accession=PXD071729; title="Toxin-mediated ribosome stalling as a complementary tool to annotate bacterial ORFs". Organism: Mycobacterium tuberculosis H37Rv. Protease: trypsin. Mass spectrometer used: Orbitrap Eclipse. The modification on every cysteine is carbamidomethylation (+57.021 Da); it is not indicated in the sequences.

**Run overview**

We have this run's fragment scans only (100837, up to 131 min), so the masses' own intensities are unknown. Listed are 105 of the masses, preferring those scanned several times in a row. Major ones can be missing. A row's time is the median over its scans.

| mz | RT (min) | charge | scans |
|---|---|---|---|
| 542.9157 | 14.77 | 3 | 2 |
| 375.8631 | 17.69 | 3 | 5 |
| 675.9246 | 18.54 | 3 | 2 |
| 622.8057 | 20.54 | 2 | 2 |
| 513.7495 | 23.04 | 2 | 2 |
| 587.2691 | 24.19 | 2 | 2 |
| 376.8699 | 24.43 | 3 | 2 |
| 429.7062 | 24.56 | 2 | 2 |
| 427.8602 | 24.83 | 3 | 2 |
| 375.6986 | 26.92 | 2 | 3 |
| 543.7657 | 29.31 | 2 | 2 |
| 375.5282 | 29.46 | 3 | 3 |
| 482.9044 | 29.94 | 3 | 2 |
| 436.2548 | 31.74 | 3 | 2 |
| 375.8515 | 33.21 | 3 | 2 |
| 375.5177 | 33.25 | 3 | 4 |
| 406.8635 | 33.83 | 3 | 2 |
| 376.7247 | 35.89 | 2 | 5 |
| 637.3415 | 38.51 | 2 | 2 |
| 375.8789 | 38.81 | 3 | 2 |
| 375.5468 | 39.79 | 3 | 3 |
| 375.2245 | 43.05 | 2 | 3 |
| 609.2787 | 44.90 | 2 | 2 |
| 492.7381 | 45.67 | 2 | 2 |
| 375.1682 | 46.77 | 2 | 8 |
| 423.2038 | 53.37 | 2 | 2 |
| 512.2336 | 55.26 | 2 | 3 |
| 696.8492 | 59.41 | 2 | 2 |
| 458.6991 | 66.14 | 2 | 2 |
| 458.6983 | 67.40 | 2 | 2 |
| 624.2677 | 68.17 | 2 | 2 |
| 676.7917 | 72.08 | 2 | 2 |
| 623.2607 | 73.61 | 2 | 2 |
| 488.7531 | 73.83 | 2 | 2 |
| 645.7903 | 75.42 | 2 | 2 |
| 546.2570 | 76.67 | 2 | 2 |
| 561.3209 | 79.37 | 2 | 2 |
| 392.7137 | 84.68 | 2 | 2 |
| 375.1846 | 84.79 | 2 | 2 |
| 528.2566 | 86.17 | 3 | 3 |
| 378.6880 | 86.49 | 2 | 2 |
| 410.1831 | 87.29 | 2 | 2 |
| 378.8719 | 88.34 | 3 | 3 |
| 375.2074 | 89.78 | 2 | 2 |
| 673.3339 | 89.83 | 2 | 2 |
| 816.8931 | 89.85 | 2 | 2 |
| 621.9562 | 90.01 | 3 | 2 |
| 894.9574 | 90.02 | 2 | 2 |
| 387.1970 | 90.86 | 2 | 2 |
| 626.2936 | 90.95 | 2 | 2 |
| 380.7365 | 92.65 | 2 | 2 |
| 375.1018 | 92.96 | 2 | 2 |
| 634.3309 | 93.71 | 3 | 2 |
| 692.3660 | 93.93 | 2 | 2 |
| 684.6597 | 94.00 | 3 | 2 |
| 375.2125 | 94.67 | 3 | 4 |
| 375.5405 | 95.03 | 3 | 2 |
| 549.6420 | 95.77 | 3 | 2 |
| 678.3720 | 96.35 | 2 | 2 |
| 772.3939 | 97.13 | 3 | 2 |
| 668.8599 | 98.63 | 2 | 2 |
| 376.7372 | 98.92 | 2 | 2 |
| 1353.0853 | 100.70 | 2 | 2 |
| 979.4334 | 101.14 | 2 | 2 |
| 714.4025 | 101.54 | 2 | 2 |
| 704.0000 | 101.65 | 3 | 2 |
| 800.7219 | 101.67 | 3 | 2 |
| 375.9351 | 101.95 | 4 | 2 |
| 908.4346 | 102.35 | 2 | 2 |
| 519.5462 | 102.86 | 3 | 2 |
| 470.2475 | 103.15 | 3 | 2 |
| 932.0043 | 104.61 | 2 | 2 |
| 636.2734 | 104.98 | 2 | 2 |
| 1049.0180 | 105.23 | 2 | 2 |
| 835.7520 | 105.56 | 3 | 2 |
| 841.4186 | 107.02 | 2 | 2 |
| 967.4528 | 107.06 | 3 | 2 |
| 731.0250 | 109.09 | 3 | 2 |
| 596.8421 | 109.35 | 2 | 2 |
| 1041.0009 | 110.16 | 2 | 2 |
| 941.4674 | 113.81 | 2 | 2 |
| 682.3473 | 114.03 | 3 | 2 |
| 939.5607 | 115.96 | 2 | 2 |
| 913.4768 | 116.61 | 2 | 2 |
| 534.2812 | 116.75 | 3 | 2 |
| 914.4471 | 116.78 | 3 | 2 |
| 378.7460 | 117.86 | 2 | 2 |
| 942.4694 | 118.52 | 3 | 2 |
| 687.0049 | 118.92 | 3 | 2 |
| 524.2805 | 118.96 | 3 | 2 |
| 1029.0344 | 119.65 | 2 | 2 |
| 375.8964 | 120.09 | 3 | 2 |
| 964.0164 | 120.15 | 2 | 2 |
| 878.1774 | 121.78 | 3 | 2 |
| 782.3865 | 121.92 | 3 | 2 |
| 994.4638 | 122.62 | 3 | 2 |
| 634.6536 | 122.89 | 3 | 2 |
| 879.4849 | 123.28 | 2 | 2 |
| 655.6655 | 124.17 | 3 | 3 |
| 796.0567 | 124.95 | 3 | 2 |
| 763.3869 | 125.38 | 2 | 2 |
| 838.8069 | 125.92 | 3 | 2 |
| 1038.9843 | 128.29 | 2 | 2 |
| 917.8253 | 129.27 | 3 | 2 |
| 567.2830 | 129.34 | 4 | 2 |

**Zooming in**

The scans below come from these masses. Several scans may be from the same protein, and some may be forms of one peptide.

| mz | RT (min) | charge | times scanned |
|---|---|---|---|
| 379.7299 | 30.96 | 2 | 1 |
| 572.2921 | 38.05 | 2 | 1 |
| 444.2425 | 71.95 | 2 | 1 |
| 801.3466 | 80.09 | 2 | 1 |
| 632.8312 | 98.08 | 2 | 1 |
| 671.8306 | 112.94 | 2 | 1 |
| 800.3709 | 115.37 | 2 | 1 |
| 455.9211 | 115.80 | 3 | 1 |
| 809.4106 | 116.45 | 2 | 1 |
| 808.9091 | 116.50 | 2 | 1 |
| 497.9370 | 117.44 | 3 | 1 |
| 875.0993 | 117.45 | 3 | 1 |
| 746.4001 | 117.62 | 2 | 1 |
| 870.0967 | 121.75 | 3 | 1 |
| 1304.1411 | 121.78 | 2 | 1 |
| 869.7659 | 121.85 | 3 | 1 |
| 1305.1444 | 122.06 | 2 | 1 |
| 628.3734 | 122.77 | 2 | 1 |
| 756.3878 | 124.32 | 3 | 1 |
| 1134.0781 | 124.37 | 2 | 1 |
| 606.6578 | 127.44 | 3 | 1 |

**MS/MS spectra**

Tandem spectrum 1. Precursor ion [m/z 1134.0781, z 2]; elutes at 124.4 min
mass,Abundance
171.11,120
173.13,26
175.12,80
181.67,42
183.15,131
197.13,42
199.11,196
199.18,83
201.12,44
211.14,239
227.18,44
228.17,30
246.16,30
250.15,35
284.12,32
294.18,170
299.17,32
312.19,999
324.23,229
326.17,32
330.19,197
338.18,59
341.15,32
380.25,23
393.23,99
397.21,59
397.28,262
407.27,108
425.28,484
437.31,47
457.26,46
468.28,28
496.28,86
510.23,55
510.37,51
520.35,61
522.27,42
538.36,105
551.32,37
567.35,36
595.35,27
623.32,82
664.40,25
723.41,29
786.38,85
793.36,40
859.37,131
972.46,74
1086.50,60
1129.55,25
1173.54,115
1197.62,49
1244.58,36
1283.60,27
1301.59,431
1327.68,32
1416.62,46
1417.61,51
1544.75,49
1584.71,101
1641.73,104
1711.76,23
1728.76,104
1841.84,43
Fragment ions: 175.12 [y1] | 197.13 [b2] | 338.18 [y2] | 468.28 [a5] | 496.28 [b5] | 510.23 [y4] | 567.35 [a6] | 595.35 [b6] | 723.41 [b7] | 859.37 [y7] | 972.46 [y8] | 1544.75 [y14]
Candidate: VPVEAVQPGFSLAIPHDGDYR
Conf.: 90%
Protein: Uncharacterized protein (A4S10_01059, A0A066RVX7)
Probable second peptide in the scan: TPLIISGPADGASNWYTEFAR/2 at m/z 1133.56, with 199.11 [b2] | 246.16 [y2] | 312.19 [b3] | 393.23 [y3] | 425.28 [b4] | 522.27 [y4] | 538.36 [b5] | 623.32 [y5] | 786.38 [y6] | 1086.50 [y8] | 1173.54 [y9] | 1244.58 [y10] | 1301.59 [y11] | 1416.62 [y12] | 1584.71 [y14] | 1641.73 [y15] | 1728.76 [y16] | 1841.84 [y17]

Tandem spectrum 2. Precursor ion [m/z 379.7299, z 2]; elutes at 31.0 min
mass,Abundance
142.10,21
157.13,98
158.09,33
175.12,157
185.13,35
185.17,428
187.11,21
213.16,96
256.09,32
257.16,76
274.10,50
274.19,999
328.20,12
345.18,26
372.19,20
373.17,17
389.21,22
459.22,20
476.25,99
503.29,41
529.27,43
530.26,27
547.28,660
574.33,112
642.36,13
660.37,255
Fragment ions: 157.13 [a2] | 158.09 [y1-NH3] | 175.12 [y1] | 185.13 [b2] | 257.16 [y2-NH3] | 274.19 [y2] | 328.20 [y3-NH3] | 503.29 [y5] | 574.33 [y6]
Candidate: ALAGTAVR
Conf.: 90%
Protein: PPE family protein PPE32 (PPE32, P9WI05)
Probable second peptide in the scan: VLASDVR/2 at m/z 380.22, with 213.16 [b2] | 389.21 [y3] | 476.25 [y4] | 547.28 [y5] | 660.37 [y6]

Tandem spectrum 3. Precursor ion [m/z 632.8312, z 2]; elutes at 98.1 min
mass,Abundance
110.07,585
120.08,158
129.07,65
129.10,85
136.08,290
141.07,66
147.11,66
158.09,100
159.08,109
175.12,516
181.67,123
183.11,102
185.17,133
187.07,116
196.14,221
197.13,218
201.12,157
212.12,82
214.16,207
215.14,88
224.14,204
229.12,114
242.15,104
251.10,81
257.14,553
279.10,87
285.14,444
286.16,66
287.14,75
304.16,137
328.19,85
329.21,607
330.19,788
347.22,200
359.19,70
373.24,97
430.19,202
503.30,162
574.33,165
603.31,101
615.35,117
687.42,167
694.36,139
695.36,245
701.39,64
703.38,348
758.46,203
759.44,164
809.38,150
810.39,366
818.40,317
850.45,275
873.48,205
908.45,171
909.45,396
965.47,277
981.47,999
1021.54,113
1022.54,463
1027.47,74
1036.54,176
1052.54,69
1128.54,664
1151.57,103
Fragment ions: 136.08 [imm. Y] | 158.09 [y1-NH3] | 175.12 [y1] | 201.12 [a2] | 229.12 [b2] | 574.33 [y5] | 687.42 [y6] | 758.46 [y7] | 873.48 [y8] | 1036.54 [y9] | 1151.57 [y10]
Candidate: LDYDALNATLR
Conf.: 99%
Protein: Coproheme decarboxylase (chdC, P9WL45)
Probable second peptide in the scan: HFYSQAVEER/2 at m/z 633.30, with 285.14 [b2] | 304.16 [y2] | 603.31 [y5] | 818.40 [y7] | 981.47 [y8] | 1128.54 [y9]

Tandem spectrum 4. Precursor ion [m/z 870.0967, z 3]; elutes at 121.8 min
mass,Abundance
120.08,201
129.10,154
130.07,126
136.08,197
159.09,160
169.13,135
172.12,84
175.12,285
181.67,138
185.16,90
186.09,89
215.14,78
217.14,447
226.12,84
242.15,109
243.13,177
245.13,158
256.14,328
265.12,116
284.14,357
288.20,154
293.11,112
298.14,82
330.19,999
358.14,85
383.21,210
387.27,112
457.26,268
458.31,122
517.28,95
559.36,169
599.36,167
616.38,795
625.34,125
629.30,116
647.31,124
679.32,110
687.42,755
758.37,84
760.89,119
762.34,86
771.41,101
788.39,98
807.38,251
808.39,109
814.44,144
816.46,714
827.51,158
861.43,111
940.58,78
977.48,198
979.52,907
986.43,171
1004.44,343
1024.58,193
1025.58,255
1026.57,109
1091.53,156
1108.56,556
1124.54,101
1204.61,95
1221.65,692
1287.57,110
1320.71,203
Fragment ions: 136.08 [imm. Y] | 159.09 [imm. W] | 175.12 [y1] | 186.09 [int(GQ)] | 215.14 [int(LE-CO)] | 217.14 [a2] | 226.12 [int(QP)] | 243.13 [int(LE)] | 245.13 [b2] | 256.14 [int(PW-CO)] | 265.12 [int(EY-CO)] | 284.14 [int(PW)] | 288.20 [y2] | 293.11 [int(EY)] | 358.14 [int(DGGQ)] | 383.21 [int(PWV)] | 387.27 [y3] | 458.31 [y4] | 559.36 [y5] | 599.36 [y6-NH3] | 616.38 [y6] | 625.34 [int(PWVLE)] | 629.30 [b6-H2O] | 647.31 [b6] | 687.42 [y7] | 762.34 [b7] | 788.39 [y22³⁺] | 816.46 [y8] | 979.52 [y9] | 986.43 [b10-H2O] | 1004.44 [b10] | 1091.53 [y10-NH3] | 1108.56 [y10] | 1204.61 [y11-NH3] | 1221.65 [y11] | 1287.57 [b12] | 1320.71 [y12]
Candidate: LMSESVDGGQPWVLEYEAGTAVIR as its M+1 isotope
Conf.: 99%
Protein: Uncharacterized protein (A4S10_01059, A0A066RVX7)

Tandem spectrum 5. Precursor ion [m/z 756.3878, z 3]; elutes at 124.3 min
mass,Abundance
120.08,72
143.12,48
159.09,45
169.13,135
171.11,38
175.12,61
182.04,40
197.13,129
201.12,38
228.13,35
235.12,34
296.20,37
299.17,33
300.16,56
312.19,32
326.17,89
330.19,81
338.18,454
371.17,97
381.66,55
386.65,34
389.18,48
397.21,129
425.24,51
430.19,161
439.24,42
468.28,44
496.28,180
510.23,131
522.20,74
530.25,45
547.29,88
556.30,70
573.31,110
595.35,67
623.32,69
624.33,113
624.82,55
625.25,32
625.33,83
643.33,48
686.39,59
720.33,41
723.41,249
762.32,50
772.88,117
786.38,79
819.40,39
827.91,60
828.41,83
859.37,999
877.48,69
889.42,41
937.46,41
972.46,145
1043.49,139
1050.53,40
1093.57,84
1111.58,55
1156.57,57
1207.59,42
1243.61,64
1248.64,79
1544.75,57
The same neutral mass as scan 1, at another charge and at about the same time. The peaks in common include that scan's b6, b7, y1, y2, y4, y7, y8 and y14.
Fragment ions: 120.08 [imm. F] | 143.12 [int(AV-CO)] | 169.13 [a2] | 171.11 [int(AV)] | 175.12 [y1] | 197.13 [b2] | 201.12 [int(SL)] | 228.13 [int(VQ)] | 235.12 [int(PH)] | 296.20 [b3] | 299.17 [int(AVQ)] | 300.16 [int(VEA)] | 326.17 [int(PVE)] | 338.18 [y2] | 381.66 [y6²⁺] | 389.18 [int(PGFS)] | 397.21 [int(PVEA)] | 425.24 [b4] | 430.19 [y7²⁺] | 468.28 [a5] | 496.28 [b5] | 510.23 [y4] | 522.20 [int(PHDGD)] | 573.31 [int(PGFSLA)] | 595.35 [b6] | 624.33 [int(PVEAVQ)] | 723.41 [b7] | 762.32 [y6] | 772.88 [y14²⁺] | 827.91 [y15-H2O²⁺] | 828.41 [y15-NH3²⁺] | 859.37 [y7] | 877.48 [b9] | 972.46 [y8] | 1043.49 [y9] | 1093.57 [b11-H2O] | 1111.58 [b11] | 1156.57 [y10] | 1243.61 [y11] | 1544.75 [y14]
Candidate: VPVEAVQPGFSLAIPHDGDYR
Conf.: 98%
Protein: Uncharacterized protein (A4S10_01059, A0A066RVX7)

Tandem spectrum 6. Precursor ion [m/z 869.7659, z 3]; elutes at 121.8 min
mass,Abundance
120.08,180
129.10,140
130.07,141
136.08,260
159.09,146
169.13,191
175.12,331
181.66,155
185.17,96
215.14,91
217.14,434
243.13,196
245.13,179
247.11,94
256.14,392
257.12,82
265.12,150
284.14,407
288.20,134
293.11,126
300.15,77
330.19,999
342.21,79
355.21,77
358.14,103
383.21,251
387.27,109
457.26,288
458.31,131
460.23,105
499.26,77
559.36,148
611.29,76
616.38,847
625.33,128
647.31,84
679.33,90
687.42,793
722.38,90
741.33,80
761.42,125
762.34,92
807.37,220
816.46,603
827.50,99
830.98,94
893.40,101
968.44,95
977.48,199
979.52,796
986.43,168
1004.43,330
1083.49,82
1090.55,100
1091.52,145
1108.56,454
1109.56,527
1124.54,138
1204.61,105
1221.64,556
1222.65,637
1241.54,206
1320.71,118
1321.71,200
Fragment ions: 136.08 [imm. Y] | 159.09 [imm. W] | 175.12 [y1] | 215.14 [int(LE-CO)] | 217.14 [a2] | 243.13 [int(LE)] | 245.13 [b2] | 256.14 [int(PW-CO)] | 265.12 [int(EY-CO)] | 284.14 [int(PW)] | 288.20 [y2] | 293.11 [int(EY)] | 358.14 [int(DGGQ)] | 383.21 [int(PWV)] | 387.27 [y3] | 458.31 [y4] | 559.36 [y5] | 616.38 [y6] | 647.31 [b6] | 687.42 [y7] | 762.34 [b7] | 816.46 [y8] | 979.52 [y9] | 986.43 [b10-H2O] | 1004.43 [b10] | 1083.49 [b11-H2O] | 1090.55 [y10-H2O] | 1091.52 [y10-NH3] | 1108.56 [y10] | 1109.56 [y10 isotope] | 1204.61 [y11-NH3] | 1221.64 [y11] | 1222.65 [y11 isotope] | 1320.71 [y12]
Candidate: LMSESVDGGQPWVLEYEAGTAVIR
Conf.: 99%
Protein: Uncharacterized protein (A4S10_01059, A0A066RVX7)

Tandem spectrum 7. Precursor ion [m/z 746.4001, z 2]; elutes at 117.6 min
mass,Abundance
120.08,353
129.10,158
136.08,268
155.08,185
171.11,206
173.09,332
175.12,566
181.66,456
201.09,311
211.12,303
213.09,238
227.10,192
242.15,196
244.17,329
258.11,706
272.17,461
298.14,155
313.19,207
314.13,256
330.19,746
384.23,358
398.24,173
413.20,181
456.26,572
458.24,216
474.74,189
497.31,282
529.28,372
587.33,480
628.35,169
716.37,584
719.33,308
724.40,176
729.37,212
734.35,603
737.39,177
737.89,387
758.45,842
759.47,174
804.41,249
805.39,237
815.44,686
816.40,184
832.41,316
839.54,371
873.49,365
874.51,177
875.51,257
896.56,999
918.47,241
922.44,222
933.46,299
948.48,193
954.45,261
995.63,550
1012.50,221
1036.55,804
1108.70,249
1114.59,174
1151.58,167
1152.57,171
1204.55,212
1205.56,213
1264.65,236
Relative to scan 3, the neutral mass is about 227.14 Da heavier. The peaks in common include that scan's y1, y7, y8, y9 and y10. Moved by the same mass: scan 3's b2 to 456.26 (b4 here).
Fragment ions: 136.08 [imm. Y] | 175.12 [y1] | 211.12 [b2-NH3] | 456.26 [b4] | 734.35 [b6] | 737.39 [precursor-H2O²⁺] | 737.89 [precursor-NH3²⁺] | 758.45 [y7] | 805.39 [b7] | 873.49 [y8] | 918.47 [b8] | 1036.55 [y9] | 1151.58 [y10] | 1264.65 [y11]
Candidate: ARLDYDALNATLR
Conf.: 99%
Protein: Coproheme decarboxylase (chdC, P9WL45)
Probable second peptide in the scan: VGIVSNDPTELGEIVEGQLNR/3 at m/z 747.06, with 587.33 [y5] | 716.37 [y6] | 815.44 [y7] | 1012.50 [b10] | 1114.59 [y10]

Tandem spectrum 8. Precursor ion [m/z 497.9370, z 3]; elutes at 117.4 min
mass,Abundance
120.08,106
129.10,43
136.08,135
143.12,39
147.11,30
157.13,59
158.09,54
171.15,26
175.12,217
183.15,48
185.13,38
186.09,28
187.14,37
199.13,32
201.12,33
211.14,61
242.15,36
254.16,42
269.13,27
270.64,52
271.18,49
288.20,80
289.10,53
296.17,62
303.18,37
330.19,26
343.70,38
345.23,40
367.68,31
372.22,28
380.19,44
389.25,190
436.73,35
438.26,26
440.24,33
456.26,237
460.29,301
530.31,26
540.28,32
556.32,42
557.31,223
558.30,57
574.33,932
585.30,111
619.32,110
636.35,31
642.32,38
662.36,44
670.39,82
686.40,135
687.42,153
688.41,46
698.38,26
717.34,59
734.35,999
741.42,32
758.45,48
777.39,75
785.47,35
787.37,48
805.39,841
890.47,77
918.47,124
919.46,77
Same neutral mass as scan 7, at another charge and at about the same time. Shared peaks include scan 7's b4, b6, b7, b8, y1 and y7.
Fragment ions: 136.08 [imm. Y] | 157.13 [int(AL-CO)] | 158.09 [y1-NH3] | 175.12 [y1] | 185.13 [int(AL)] | 186.09 [int(NA)] | 271.18 [y2-NH3] | 288.20 [y2] | 367.68 [b6²⁺] | 372.22 [y3-NH3] | 389.25 [y3] | 456.26 [b4] | 460.29 [y4] | 556.32 [y5-H2O] | 557.31 [y5-NH3] | 574.33 [y5] | 619.32 [b5] | 670.39 [y6-NH3] | 687.42 [y6] | 734.35 [b6] | 741.42 [y7-NH3] | 758.45 [y7] | 777.39 [a7] | 787.37 [b7-H2O] | 805.39 [b7] | 890.47 [a8] | 918.47 [b8]
Candidate: ARLDYDALNATLR
Conf.: 99%
Protein: Coproheme decarboxylase (chdC, P9WL45)

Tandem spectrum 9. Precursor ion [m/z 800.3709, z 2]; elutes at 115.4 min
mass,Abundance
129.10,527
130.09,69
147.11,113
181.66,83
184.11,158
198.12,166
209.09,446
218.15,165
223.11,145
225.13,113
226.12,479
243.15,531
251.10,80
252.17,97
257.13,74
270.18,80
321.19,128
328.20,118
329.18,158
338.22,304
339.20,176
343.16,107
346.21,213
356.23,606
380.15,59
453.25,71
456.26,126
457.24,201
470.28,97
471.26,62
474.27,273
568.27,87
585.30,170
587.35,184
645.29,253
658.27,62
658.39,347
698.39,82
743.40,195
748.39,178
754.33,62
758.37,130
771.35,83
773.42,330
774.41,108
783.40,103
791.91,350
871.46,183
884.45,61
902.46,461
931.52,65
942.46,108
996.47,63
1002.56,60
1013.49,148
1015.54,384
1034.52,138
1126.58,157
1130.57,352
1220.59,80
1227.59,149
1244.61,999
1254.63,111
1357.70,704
Fragment ions: 223.11 [a2] | 251.10 [b2] | 380.15 [b3] | 645.29 [y5] | 758.37 [y6] | 871.46 [y7] | 1034.52 [y8] | 1220.59 [y9]
Candidate: SYEWYLLPDEER
Conf.: 90%
Protein: Coproheme decarboxylase (chdC, P9WL45)
Probable second peptide in the scan: NKLNDLEDALQQAK/2 at m/z 800.42, with 147.11 [y1] | 218.15 [y2] | 243.15 [b2] | 346.21 [y3] | 356.23 [b3] | 470.28 [b4] | 474.27 [y4] | 585.30 [b5] | 587.35 [y5] | 658.39 [y6] | 698.39 [b6] | 773.42 [y7] | 902.46 [y8] | 942.46 [b8] | 1013.49 [b9] | 1015.54 [y9] | 1126.58 [b10] | 1130.57 [y10] | 1244.61 [y11] | 1254.63 [b11] | 1357.70 [y12]

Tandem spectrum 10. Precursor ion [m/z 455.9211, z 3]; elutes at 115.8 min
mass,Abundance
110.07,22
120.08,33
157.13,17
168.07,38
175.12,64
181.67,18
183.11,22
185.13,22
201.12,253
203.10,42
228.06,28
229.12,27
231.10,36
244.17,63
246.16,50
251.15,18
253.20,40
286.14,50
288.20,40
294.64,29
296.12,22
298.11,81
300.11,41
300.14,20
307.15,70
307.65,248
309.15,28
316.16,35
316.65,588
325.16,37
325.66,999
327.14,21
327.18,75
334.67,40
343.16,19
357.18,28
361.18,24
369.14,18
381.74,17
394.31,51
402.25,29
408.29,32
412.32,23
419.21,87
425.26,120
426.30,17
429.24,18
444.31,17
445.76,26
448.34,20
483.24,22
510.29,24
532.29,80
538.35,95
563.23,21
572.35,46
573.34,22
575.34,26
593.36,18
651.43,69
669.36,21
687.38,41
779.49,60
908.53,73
Fragment ions: 110.07 [imm. H] | 157.13 [a2] | 175.12 [y1] | 185.13 [b2] | 246.16 [y2] | 361.18 [y3]
Candidate: AIVHTAAELVDAR
Conf.: 90%
Protein: Oxygen sensor histidine kinase response regulator DosT (dosT, P9WGK1)
Probable second peptide in the scan: DLTEEQLIHLR/3 at m/z 456.25, with 229.12 [b2] | 288.20 [y2] | 425.26 [y3] | 538.35 [y4] | 651.43 [y5] | 779.49 [y6] | 908.53 [y7]

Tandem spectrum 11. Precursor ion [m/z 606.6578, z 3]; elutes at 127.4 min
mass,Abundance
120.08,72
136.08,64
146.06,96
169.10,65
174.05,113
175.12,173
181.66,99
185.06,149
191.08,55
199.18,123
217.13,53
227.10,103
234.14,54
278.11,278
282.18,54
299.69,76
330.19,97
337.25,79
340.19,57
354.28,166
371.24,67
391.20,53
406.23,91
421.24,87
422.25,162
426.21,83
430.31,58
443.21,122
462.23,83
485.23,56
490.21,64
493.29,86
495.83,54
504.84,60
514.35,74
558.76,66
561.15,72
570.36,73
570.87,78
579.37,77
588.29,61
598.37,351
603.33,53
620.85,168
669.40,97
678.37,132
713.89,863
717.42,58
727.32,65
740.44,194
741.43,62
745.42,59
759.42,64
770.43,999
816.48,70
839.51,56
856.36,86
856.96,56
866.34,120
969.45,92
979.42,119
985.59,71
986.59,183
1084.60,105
Fragment ions: 136.08 [imm. Y] | 175.12 [y1] | 278.11 [b3] | 391.20 [b4] | 620.85 [y14²⁺] | 678.37 [y15²⁺] | 713.89 [y16²⁺] | 759.42 [y9] | 770.43 [y17²⁺]
Candidate: GGYIADITPLGGGATGGIAR as its M+1 isotope
Conf.: 45%
Protein: a variant or close relative of PPE family protein PPE32 (PPE32, P9WI05), if the peptide is right

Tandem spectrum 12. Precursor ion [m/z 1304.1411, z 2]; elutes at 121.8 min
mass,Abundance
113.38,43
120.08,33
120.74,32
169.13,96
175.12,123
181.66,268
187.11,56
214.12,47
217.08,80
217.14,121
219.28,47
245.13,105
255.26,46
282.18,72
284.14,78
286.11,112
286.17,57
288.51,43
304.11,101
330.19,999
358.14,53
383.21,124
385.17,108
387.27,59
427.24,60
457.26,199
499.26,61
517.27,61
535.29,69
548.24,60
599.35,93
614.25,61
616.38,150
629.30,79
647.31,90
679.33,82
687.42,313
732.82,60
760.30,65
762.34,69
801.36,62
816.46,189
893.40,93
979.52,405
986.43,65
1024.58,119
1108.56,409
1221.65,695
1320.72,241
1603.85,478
Same neutral mass as scan 6, in a different charge state and at about the same time. Recurring here: that scan's y3, y6, y7, y8, y9, y10, y11 and y12.
Fragment ions: 175.12 [y1] | 187.11 [int(SV)] | 217.08 [int(SE)] | 217.14 [a2] | 245.13 [b2] | 284.14 [int(PW)] | 286.11 [int(SES-H2O)] | 304.11 [int(SES)] | 358.14 [int(DGGQ)] | 383.21 [int(PWV)] | 387.27 [y3] | 548.24 [b5] | 599.35 [y6-NH3] | 616.38 [y6] | 629.30 [b6-H2O] | 647.31 [b6] | 687.42 [y7] | 762.34 [b7] | 801.36 [b8-H2O] | 816.46 [y8] | 979.52 [y9] | 986.43 [b10-H2O] | 1108.56 [y10] | 1221.65 [y11] | 1320.72 [y12] | 1603.85 [y14]
Candidate: LMSESVDGGQPWVLEYEAGTAVIR
Conf.: 99%
Protein: Uncharacterized protein (A4S10_01059, A0A066RVX7)

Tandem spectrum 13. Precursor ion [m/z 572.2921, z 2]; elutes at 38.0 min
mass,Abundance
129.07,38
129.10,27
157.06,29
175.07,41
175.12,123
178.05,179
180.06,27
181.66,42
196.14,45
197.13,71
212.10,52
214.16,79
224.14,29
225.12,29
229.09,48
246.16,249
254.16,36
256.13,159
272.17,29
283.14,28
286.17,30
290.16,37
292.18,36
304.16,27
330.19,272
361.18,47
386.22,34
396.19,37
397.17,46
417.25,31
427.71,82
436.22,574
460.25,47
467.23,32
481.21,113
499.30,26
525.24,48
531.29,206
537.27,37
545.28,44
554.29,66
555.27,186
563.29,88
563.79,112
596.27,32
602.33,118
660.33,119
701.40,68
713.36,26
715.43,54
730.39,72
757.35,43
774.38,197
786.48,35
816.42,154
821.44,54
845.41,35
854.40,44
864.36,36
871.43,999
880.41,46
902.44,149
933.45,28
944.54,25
Fragment ions: 175.12 [y1] | 214.16 [a2] | 224.14 [b2-H2O] | 225.12 [b2-NH3] | 246.16 [y2] | 361.18 [y3] | 396.19 [b4-H2O] | 397.17 [b4-NH3] | 460.25 [y4] | 531.29 [y5] | 563.29 [precursor-H2O²⁺] | 563.79 [precursor-H2O²⁺ isotope] | 596.27 [b6-NH3] | 602.33 [y6] | 713.36 [y7-NH3] | 730.39 [y7] | 845.41 [y8] | 880.41 [b9-H2O] | 902.44 [y9]
Candidate: QLGDQAAVDAR
Conf.: 99%
Protein: Uncharacterized protein Rv0959 (Rv0959, P9WKN1) (or a close relative)

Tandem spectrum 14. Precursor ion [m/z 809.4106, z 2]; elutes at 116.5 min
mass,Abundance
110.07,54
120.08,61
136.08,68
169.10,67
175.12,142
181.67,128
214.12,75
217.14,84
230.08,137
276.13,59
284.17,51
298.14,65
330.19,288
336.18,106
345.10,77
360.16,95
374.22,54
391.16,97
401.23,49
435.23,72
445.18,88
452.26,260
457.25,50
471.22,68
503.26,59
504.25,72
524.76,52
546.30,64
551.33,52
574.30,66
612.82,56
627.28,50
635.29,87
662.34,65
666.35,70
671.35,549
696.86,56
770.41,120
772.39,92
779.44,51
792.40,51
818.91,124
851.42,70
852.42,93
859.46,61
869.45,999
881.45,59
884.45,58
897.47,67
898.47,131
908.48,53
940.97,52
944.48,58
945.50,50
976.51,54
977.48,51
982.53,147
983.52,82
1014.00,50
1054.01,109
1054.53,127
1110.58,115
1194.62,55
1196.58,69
Fragment ions: 120.08 [imm. F] | 175.12 [y1] | 217.14 [a2] | 276.13 [int(FGA)] | 360.16 [b3] | 391.16 [int(DFGA)] | 435.23 [y8²⁺] | 546.30 [y5] | 635.29 [b6] | 772.39 [y7] | 852.42 [y8-NH3] | 869.45 [y8] | 982.53 [y9]
Candidate: MLDFGALPPEINSGR as its M+1 isotope
Conf.: 99%
Protein: PPE family protein PPE32 (PPE32, P9WI05)

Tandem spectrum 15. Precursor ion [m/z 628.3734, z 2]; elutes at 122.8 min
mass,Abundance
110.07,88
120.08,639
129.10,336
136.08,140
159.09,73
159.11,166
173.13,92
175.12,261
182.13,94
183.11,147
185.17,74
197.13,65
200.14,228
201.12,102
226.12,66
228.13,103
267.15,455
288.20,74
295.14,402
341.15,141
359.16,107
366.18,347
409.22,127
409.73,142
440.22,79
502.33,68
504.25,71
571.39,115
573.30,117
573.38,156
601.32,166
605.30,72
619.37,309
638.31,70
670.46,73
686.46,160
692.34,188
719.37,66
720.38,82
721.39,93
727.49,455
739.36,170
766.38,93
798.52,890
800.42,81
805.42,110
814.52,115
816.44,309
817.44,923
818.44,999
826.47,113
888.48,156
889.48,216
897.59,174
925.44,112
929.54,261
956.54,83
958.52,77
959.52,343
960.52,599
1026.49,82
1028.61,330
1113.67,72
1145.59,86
Fragment ions: 175.12 [y1] | 228.13 [int(VAG)] | 288.20 [y2] | 341.15 [b4-H2O] | 359.16 [b4] | 440.22 [b5-H2O] | 571.39 [y5] | 619.37 [precursor-H2O²⁺] | 670.46 [y6] | 727.49 [y7] | 798.52 [y8] | 897.59 [y9] | 1113.67 [y11]
Candidate: AADTVAGVLVALR
Conf.: 99%
Protein: Oxygen sensor histidine kinase response regulator DosT (dosT, P9WGK1)
Probable second peptide in the scan: NSGDKPEVVYFEPDKLSTGSANR/4 at m/z 628.31, with 504.25 [y5] | 605.30 [y6] | 692.34 [y7] | 805.42 [y8] | 1145.59 [y11]

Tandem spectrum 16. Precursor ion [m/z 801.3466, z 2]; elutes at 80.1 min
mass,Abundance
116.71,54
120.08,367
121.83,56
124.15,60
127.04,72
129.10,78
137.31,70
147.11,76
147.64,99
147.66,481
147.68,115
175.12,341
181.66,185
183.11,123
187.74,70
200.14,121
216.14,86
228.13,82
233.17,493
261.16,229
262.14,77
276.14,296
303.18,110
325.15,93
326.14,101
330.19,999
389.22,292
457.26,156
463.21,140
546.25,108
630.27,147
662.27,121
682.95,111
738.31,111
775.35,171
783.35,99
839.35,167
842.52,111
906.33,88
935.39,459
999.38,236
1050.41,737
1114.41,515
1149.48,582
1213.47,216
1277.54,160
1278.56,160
Fragment ions: 120.08 [imm. F] | 175.12 [y1] | 233.17 [a2] | 261.16 [b2] | 303.18 [y2] | 389.22 [b3] | 463.21 [y3] | 546.25 [y4-CH4SO] | 662.27 [y10-H2O²⁺] | 738.31 [y5] | 839.35 [y6] | 935.39 [y7-CH4SO] | 999.38 [y7] | 1050.41 [y8-CH4SO] | 1114.41 [y8] | 1149.48 [y9-CH4SO] | 1213.47 [y9] | 1277.54 [y10-CH4SO]
Candidate: LFQVDCTQM(ox)CQR
Conf.: 99%
Protein: Uncharacterized protein (A4S10_01059, A0A066RVX7)

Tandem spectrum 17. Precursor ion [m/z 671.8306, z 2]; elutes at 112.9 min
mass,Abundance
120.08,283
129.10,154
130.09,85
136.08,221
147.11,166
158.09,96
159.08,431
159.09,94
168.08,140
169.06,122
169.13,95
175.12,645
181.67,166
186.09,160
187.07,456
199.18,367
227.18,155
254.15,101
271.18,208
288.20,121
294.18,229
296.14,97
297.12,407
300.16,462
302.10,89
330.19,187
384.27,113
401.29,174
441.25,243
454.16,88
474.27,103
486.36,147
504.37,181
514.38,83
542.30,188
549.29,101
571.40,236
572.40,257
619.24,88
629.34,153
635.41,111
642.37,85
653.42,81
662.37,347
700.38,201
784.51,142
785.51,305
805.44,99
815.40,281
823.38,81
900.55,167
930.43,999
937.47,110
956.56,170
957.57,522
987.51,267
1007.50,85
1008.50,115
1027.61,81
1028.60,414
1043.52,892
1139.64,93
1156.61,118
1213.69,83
Fragment ions: 120.08 [imm. F] | 129.10 [y1-H2O] | 130.09 [y1-NH3] | 147.11 [y1] | 159.08 [a2] | 169.06 [b2-H2O] | 187.07 [b2] | 294.18 [y2] | 300.16 [b3] | 302.10 [int(DDA)] | 441.25 [y3] | 542.30 [y4] | 629.34 [y5] | 700.38 [y6] | 815.40 [y7] | 930.43 [y8] | 1043.52 [y9] | 1156.61 [y10]
Candidate: DAIIDDASTFFK
Conf.: 99%
Protein: Coproheme decarboxylase (chdC, P9WL45)

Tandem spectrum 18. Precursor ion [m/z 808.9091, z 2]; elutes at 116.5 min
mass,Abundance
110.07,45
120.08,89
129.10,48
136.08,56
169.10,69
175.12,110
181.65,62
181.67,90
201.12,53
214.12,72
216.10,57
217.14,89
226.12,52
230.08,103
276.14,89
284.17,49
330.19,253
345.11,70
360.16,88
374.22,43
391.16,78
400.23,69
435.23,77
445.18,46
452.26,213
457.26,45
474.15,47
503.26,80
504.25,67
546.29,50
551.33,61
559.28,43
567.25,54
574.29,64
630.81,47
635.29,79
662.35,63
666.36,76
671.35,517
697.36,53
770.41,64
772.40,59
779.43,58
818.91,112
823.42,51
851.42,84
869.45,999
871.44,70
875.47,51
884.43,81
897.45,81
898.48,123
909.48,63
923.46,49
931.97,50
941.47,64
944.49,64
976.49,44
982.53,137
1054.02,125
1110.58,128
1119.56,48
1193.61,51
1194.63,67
Fragment ions: 120.08 [imm. F] | 175.12 [y1] | 217.14 [a2] | 276.14 [int(FGA)] | 360.16 [b3] | 391.16 [int(DFGA)] | 435.23 [y8²⁺] | 546.29 [y5] | 635.29 [b6] | 772.40 [y7] | 851.42 [y8-H2O] | 869.45 [y8] | 982.53 [y9] | 1110.58 [y11]
Candidate: MLDFGALPPEINSGR
Conf.: 99%
Protein: PPE family protein PPE32 (PPE32, P9WI05)
Probable second peptide in the scan: NDDEPAEM(ox)LSIADVEIDVPAHK/3 at m/z 808.71, with 230.08 [b2] | 284.17 [y2] | 345.11 [b3] | 452.26 [y4] | 474.15 [b4] | 551.33 [y5] | 666.36 [y6] | 1193.61 [y11]

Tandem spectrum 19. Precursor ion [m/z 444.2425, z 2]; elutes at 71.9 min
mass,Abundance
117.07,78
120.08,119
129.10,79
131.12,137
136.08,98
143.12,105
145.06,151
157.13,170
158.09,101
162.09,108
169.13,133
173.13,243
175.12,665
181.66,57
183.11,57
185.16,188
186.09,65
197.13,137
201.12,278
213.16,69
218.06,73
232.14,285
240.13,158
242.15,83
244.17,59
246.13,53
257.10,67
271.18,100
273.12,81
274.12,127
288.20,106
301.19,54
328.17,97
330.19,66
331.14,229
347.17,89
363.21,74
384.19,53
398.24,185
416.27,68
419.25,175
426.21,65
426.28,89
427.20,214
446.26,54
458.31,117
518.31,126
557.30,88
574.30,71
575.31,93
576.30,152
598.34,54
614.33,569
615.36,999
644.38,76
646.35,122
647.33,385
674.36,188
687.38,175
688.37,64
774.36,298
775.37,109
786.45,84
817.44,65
Fragment ions: 117.07 [a2] | 145.06 [b2] | 158.09 [y1-NH3] | 175.12 [y1] | 271.18 [y2-NH3] | 273.12 [b3] | 288.20 [y2] | 328.17 [int(PVM)] | 419.25 [y3] | 518.31 [y4] | 598.34 [y5-NH3] | 615.36 [y5]
Candidate: SGQPVMIR
Conf.: 99%
Protein: Uncharacterized protein (A4S10_01059, A0A066RVX7)
Probable second peptide in the scan: LCGLPGDR/2 at m/z 444.22, with 274.12 [b2] | 331.14 [b3] | 347.17 [y3] | 557.30 [y5] | 614.33 [y6] | 774.36 [y7]

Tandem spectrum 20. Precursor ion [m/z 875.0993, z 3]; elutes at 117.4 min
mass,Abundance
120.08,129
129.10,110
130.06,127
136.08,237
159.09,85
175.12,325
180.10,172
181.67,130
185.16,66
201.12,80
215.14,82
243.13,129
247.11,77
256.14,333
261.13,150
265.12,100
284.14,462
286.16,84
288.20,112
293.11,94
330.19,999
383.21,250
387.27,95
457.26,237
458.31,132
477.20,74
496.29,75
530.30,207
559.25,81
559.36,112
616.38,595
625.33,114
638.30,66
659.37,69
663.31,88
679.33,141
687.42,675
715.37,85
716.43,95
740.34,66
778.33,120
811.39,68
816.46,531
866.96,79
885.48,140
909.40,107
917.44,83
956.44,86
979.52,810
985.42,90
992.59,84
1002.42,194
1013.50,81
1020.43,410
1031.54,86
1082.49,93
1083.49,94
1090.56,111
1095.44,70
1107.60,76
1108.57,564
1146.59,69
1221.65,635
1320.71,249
Against scan 6, the neutral mass is about 16.00 Da heavier. Recurring here: scan 6's y5, y6, y7, y8, y9, y10, y11 and y12. Moved by the same mass: that scan's b2 to 261.13, b6 to 663.31, b7 to 778.33, b10 to 1020.43.
Fragment ions: 136.08 [imm. Y] | 159.09 [imm. W] | 175.12 [y1] | 215.14 [int(LE-CO)] | 243.13 [int(LE)] | 256.14 [int(PW-CO)] | 261.13 [b2] | 265.12 [int(EY-CO)] | 284.14 [int(PW)] | 288.20 [y2] | 293.11 [int(EY)] | 383.21 [int(PWV)] | 387.27 [y3] | 458.31 [y4] | 477.20 [b4] | 496.29 [int(PWVL)] | 559.36 [y5] | 616.38 [y6] | 625.33 [int(PWVLE)] | 663.31 [b6] | 687.42 [y7] | 778.33 [b7] | 816.46 [y8] | 956.44 [b10-CH4SO] | 979.52 [y9] | 1002.42 [b10-H2O] | 1020.43 [b10] | 1090.56 [y10-H2O] | 1108.57 [y10] | 1221.65 [y11] | 1320.71 [y12]
Candidate: LM(ox)SESVDGGQPWVLEYEAGTAVIR
Conf.: 99%
Protein: Uncharacterized protein (A4S10_01059, A0A066RVX7)

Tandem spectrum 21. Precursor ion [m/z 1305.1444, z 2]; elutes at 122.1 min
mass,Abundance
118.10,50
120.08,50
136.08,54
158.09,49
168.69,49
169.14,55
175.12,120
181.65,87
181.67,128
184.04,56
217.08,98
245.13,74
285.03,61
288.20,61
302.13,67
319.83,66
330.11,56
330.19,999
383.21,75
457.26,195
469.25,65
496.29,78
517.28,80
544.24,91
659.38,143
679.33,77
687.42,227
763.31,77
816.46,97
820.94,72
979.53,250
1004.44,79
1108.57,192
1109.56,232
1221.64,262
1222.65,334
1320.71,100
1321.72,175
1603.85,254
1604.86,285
Fragment ions: 136.08 [imm. Y] | 158.09 [y1-NH3] | 175.12 [y1] | 245.13 [b2] | 288.20 [y2] | 302.13 [int(SVD)] | 383.21 [int(PWV)] | 496.29 [int(PWVL)] | 687.42 [y7] | 816.46 [y8] | 979.53 [y9] | 1004.44 [b10] | 1108.57 [y10] | 1109.56 [y10 isotope] | 1221.64 [y11] | 1222.65 [y11 isotope] | 1320.71 [y12] | 1603.85 [y14] | 1604.86 [y14 isotope]
Candidate: LMSESVDGGQPWVLEYEAGTAVIR as its M+2 isotope
Conf.: 90%
Protein: Uncharacterized protein (A4S10_01059, A0A066RVX7)

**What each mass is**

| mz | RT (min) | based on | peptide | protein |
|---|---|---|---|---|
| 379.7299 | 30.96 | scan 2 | ALAGTAVR | PPE32 |
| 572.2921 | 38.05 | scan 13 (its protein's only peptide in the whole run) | QLGDQAAVDAR | Rv0959 (or a close relative) (rests on one peptide) |
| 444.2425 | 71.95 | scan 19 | SGQPVMIR | Uncharacterized protein (A0A066RVX7) |
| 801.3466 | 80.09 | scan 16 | LFQVDCTQM(ox)CQR | Uncharacterized protein (A0A066RVX7) |
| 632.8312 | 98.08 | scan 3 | LDYDALNATLR | chdC |
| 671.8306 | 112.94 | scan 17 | DAIIDDASTFFK | chdC |
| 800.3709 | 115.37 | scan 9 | SYEWYLLPDEER | chdC |
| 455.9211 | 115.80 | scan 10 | AIVHTAAELVDAR | dosT |
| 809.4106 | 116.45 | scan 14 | MLDFGALPPEINSGR as its M+1 isotope | PPE32 |
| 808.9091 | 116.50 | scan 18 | MLDFGALPPEINSGR | PPE32 |
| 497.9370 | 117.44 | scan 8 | ARLDYDALNATLR | chdC |
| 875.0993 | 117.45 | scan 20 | LM(ox)SESVDGGQPWVLEYEAGTAVIR | Uncharacterized protein (A0A066RVX7) |
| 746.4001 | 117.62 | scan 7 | ARLDYDALNATLR | chdC |
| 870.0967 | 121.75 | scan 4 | LMSESVDGGQPWVLEYEAGTAVIR as its M+1 isotope | Uncharacterized protein (A0A066RVX7) |
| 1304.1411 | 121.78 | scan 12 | LMSESVDGGQPWVLEYEAGTAVIR | Uncharacterized protein (A0A066RVX7) |
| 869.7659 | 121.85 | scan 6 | LMSESVDGGQPWVLEYEAGTAVIR | Uncharacterized protein (A0A066RVX7) |
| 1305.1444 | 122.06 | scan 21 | LMSESVDGGQPWVLEYEAGTAVIR as its M+2 isotope | Uncharacterized protein (A0A066RVX7) |
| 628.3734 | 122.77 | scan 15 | AADTVAGVLVALR | dosT |
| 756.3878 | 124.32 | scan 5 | VPVEAVQPGFSLAIPHDGDYR | Uncharacterized protein (A0A066RVX7) |
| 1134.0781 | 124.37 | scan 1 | VPVEAVQPGFSLAIPHDGDYR | Uncharacterized protein (A0A066RVX7) |
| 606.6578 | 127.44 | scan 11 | GGYIADITPLGGGATGGIAR as its M+1 isotope (only a guess) | a variant or close relative of PPE32, if the peptide is right |

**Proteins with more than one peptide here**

- Scans 1, 4, 5, 6, 12, 16, 19, 20 and 21: 4 peptides of Uncharacterized protein (A4S10_01059, A0A066RVX7). These scans cover residues 10-74 of its 83 residues.
- Scans 2, 14 and 18: 2 peptides of PPE family protein PPE32 (PPE32, P9WI05). These scans cover residues 1-15 and 374-381 of its 410 residues. Scan 11 may belong here too.
- Scans 3, 7, 8, 9 and 17: 4 peptides of Coproheme decarboxylase (chdC, P9WL45). These scans cover residues 2-14, 33-44 and 138-149 of its 231 residues.
- Scans 10 and 15: 2 peptides of Oxygen sensor histidine kinase response regulator DosT (dosT, P9WGK1). These scans cover residues 68-80 and 328-340 of its 573 residues.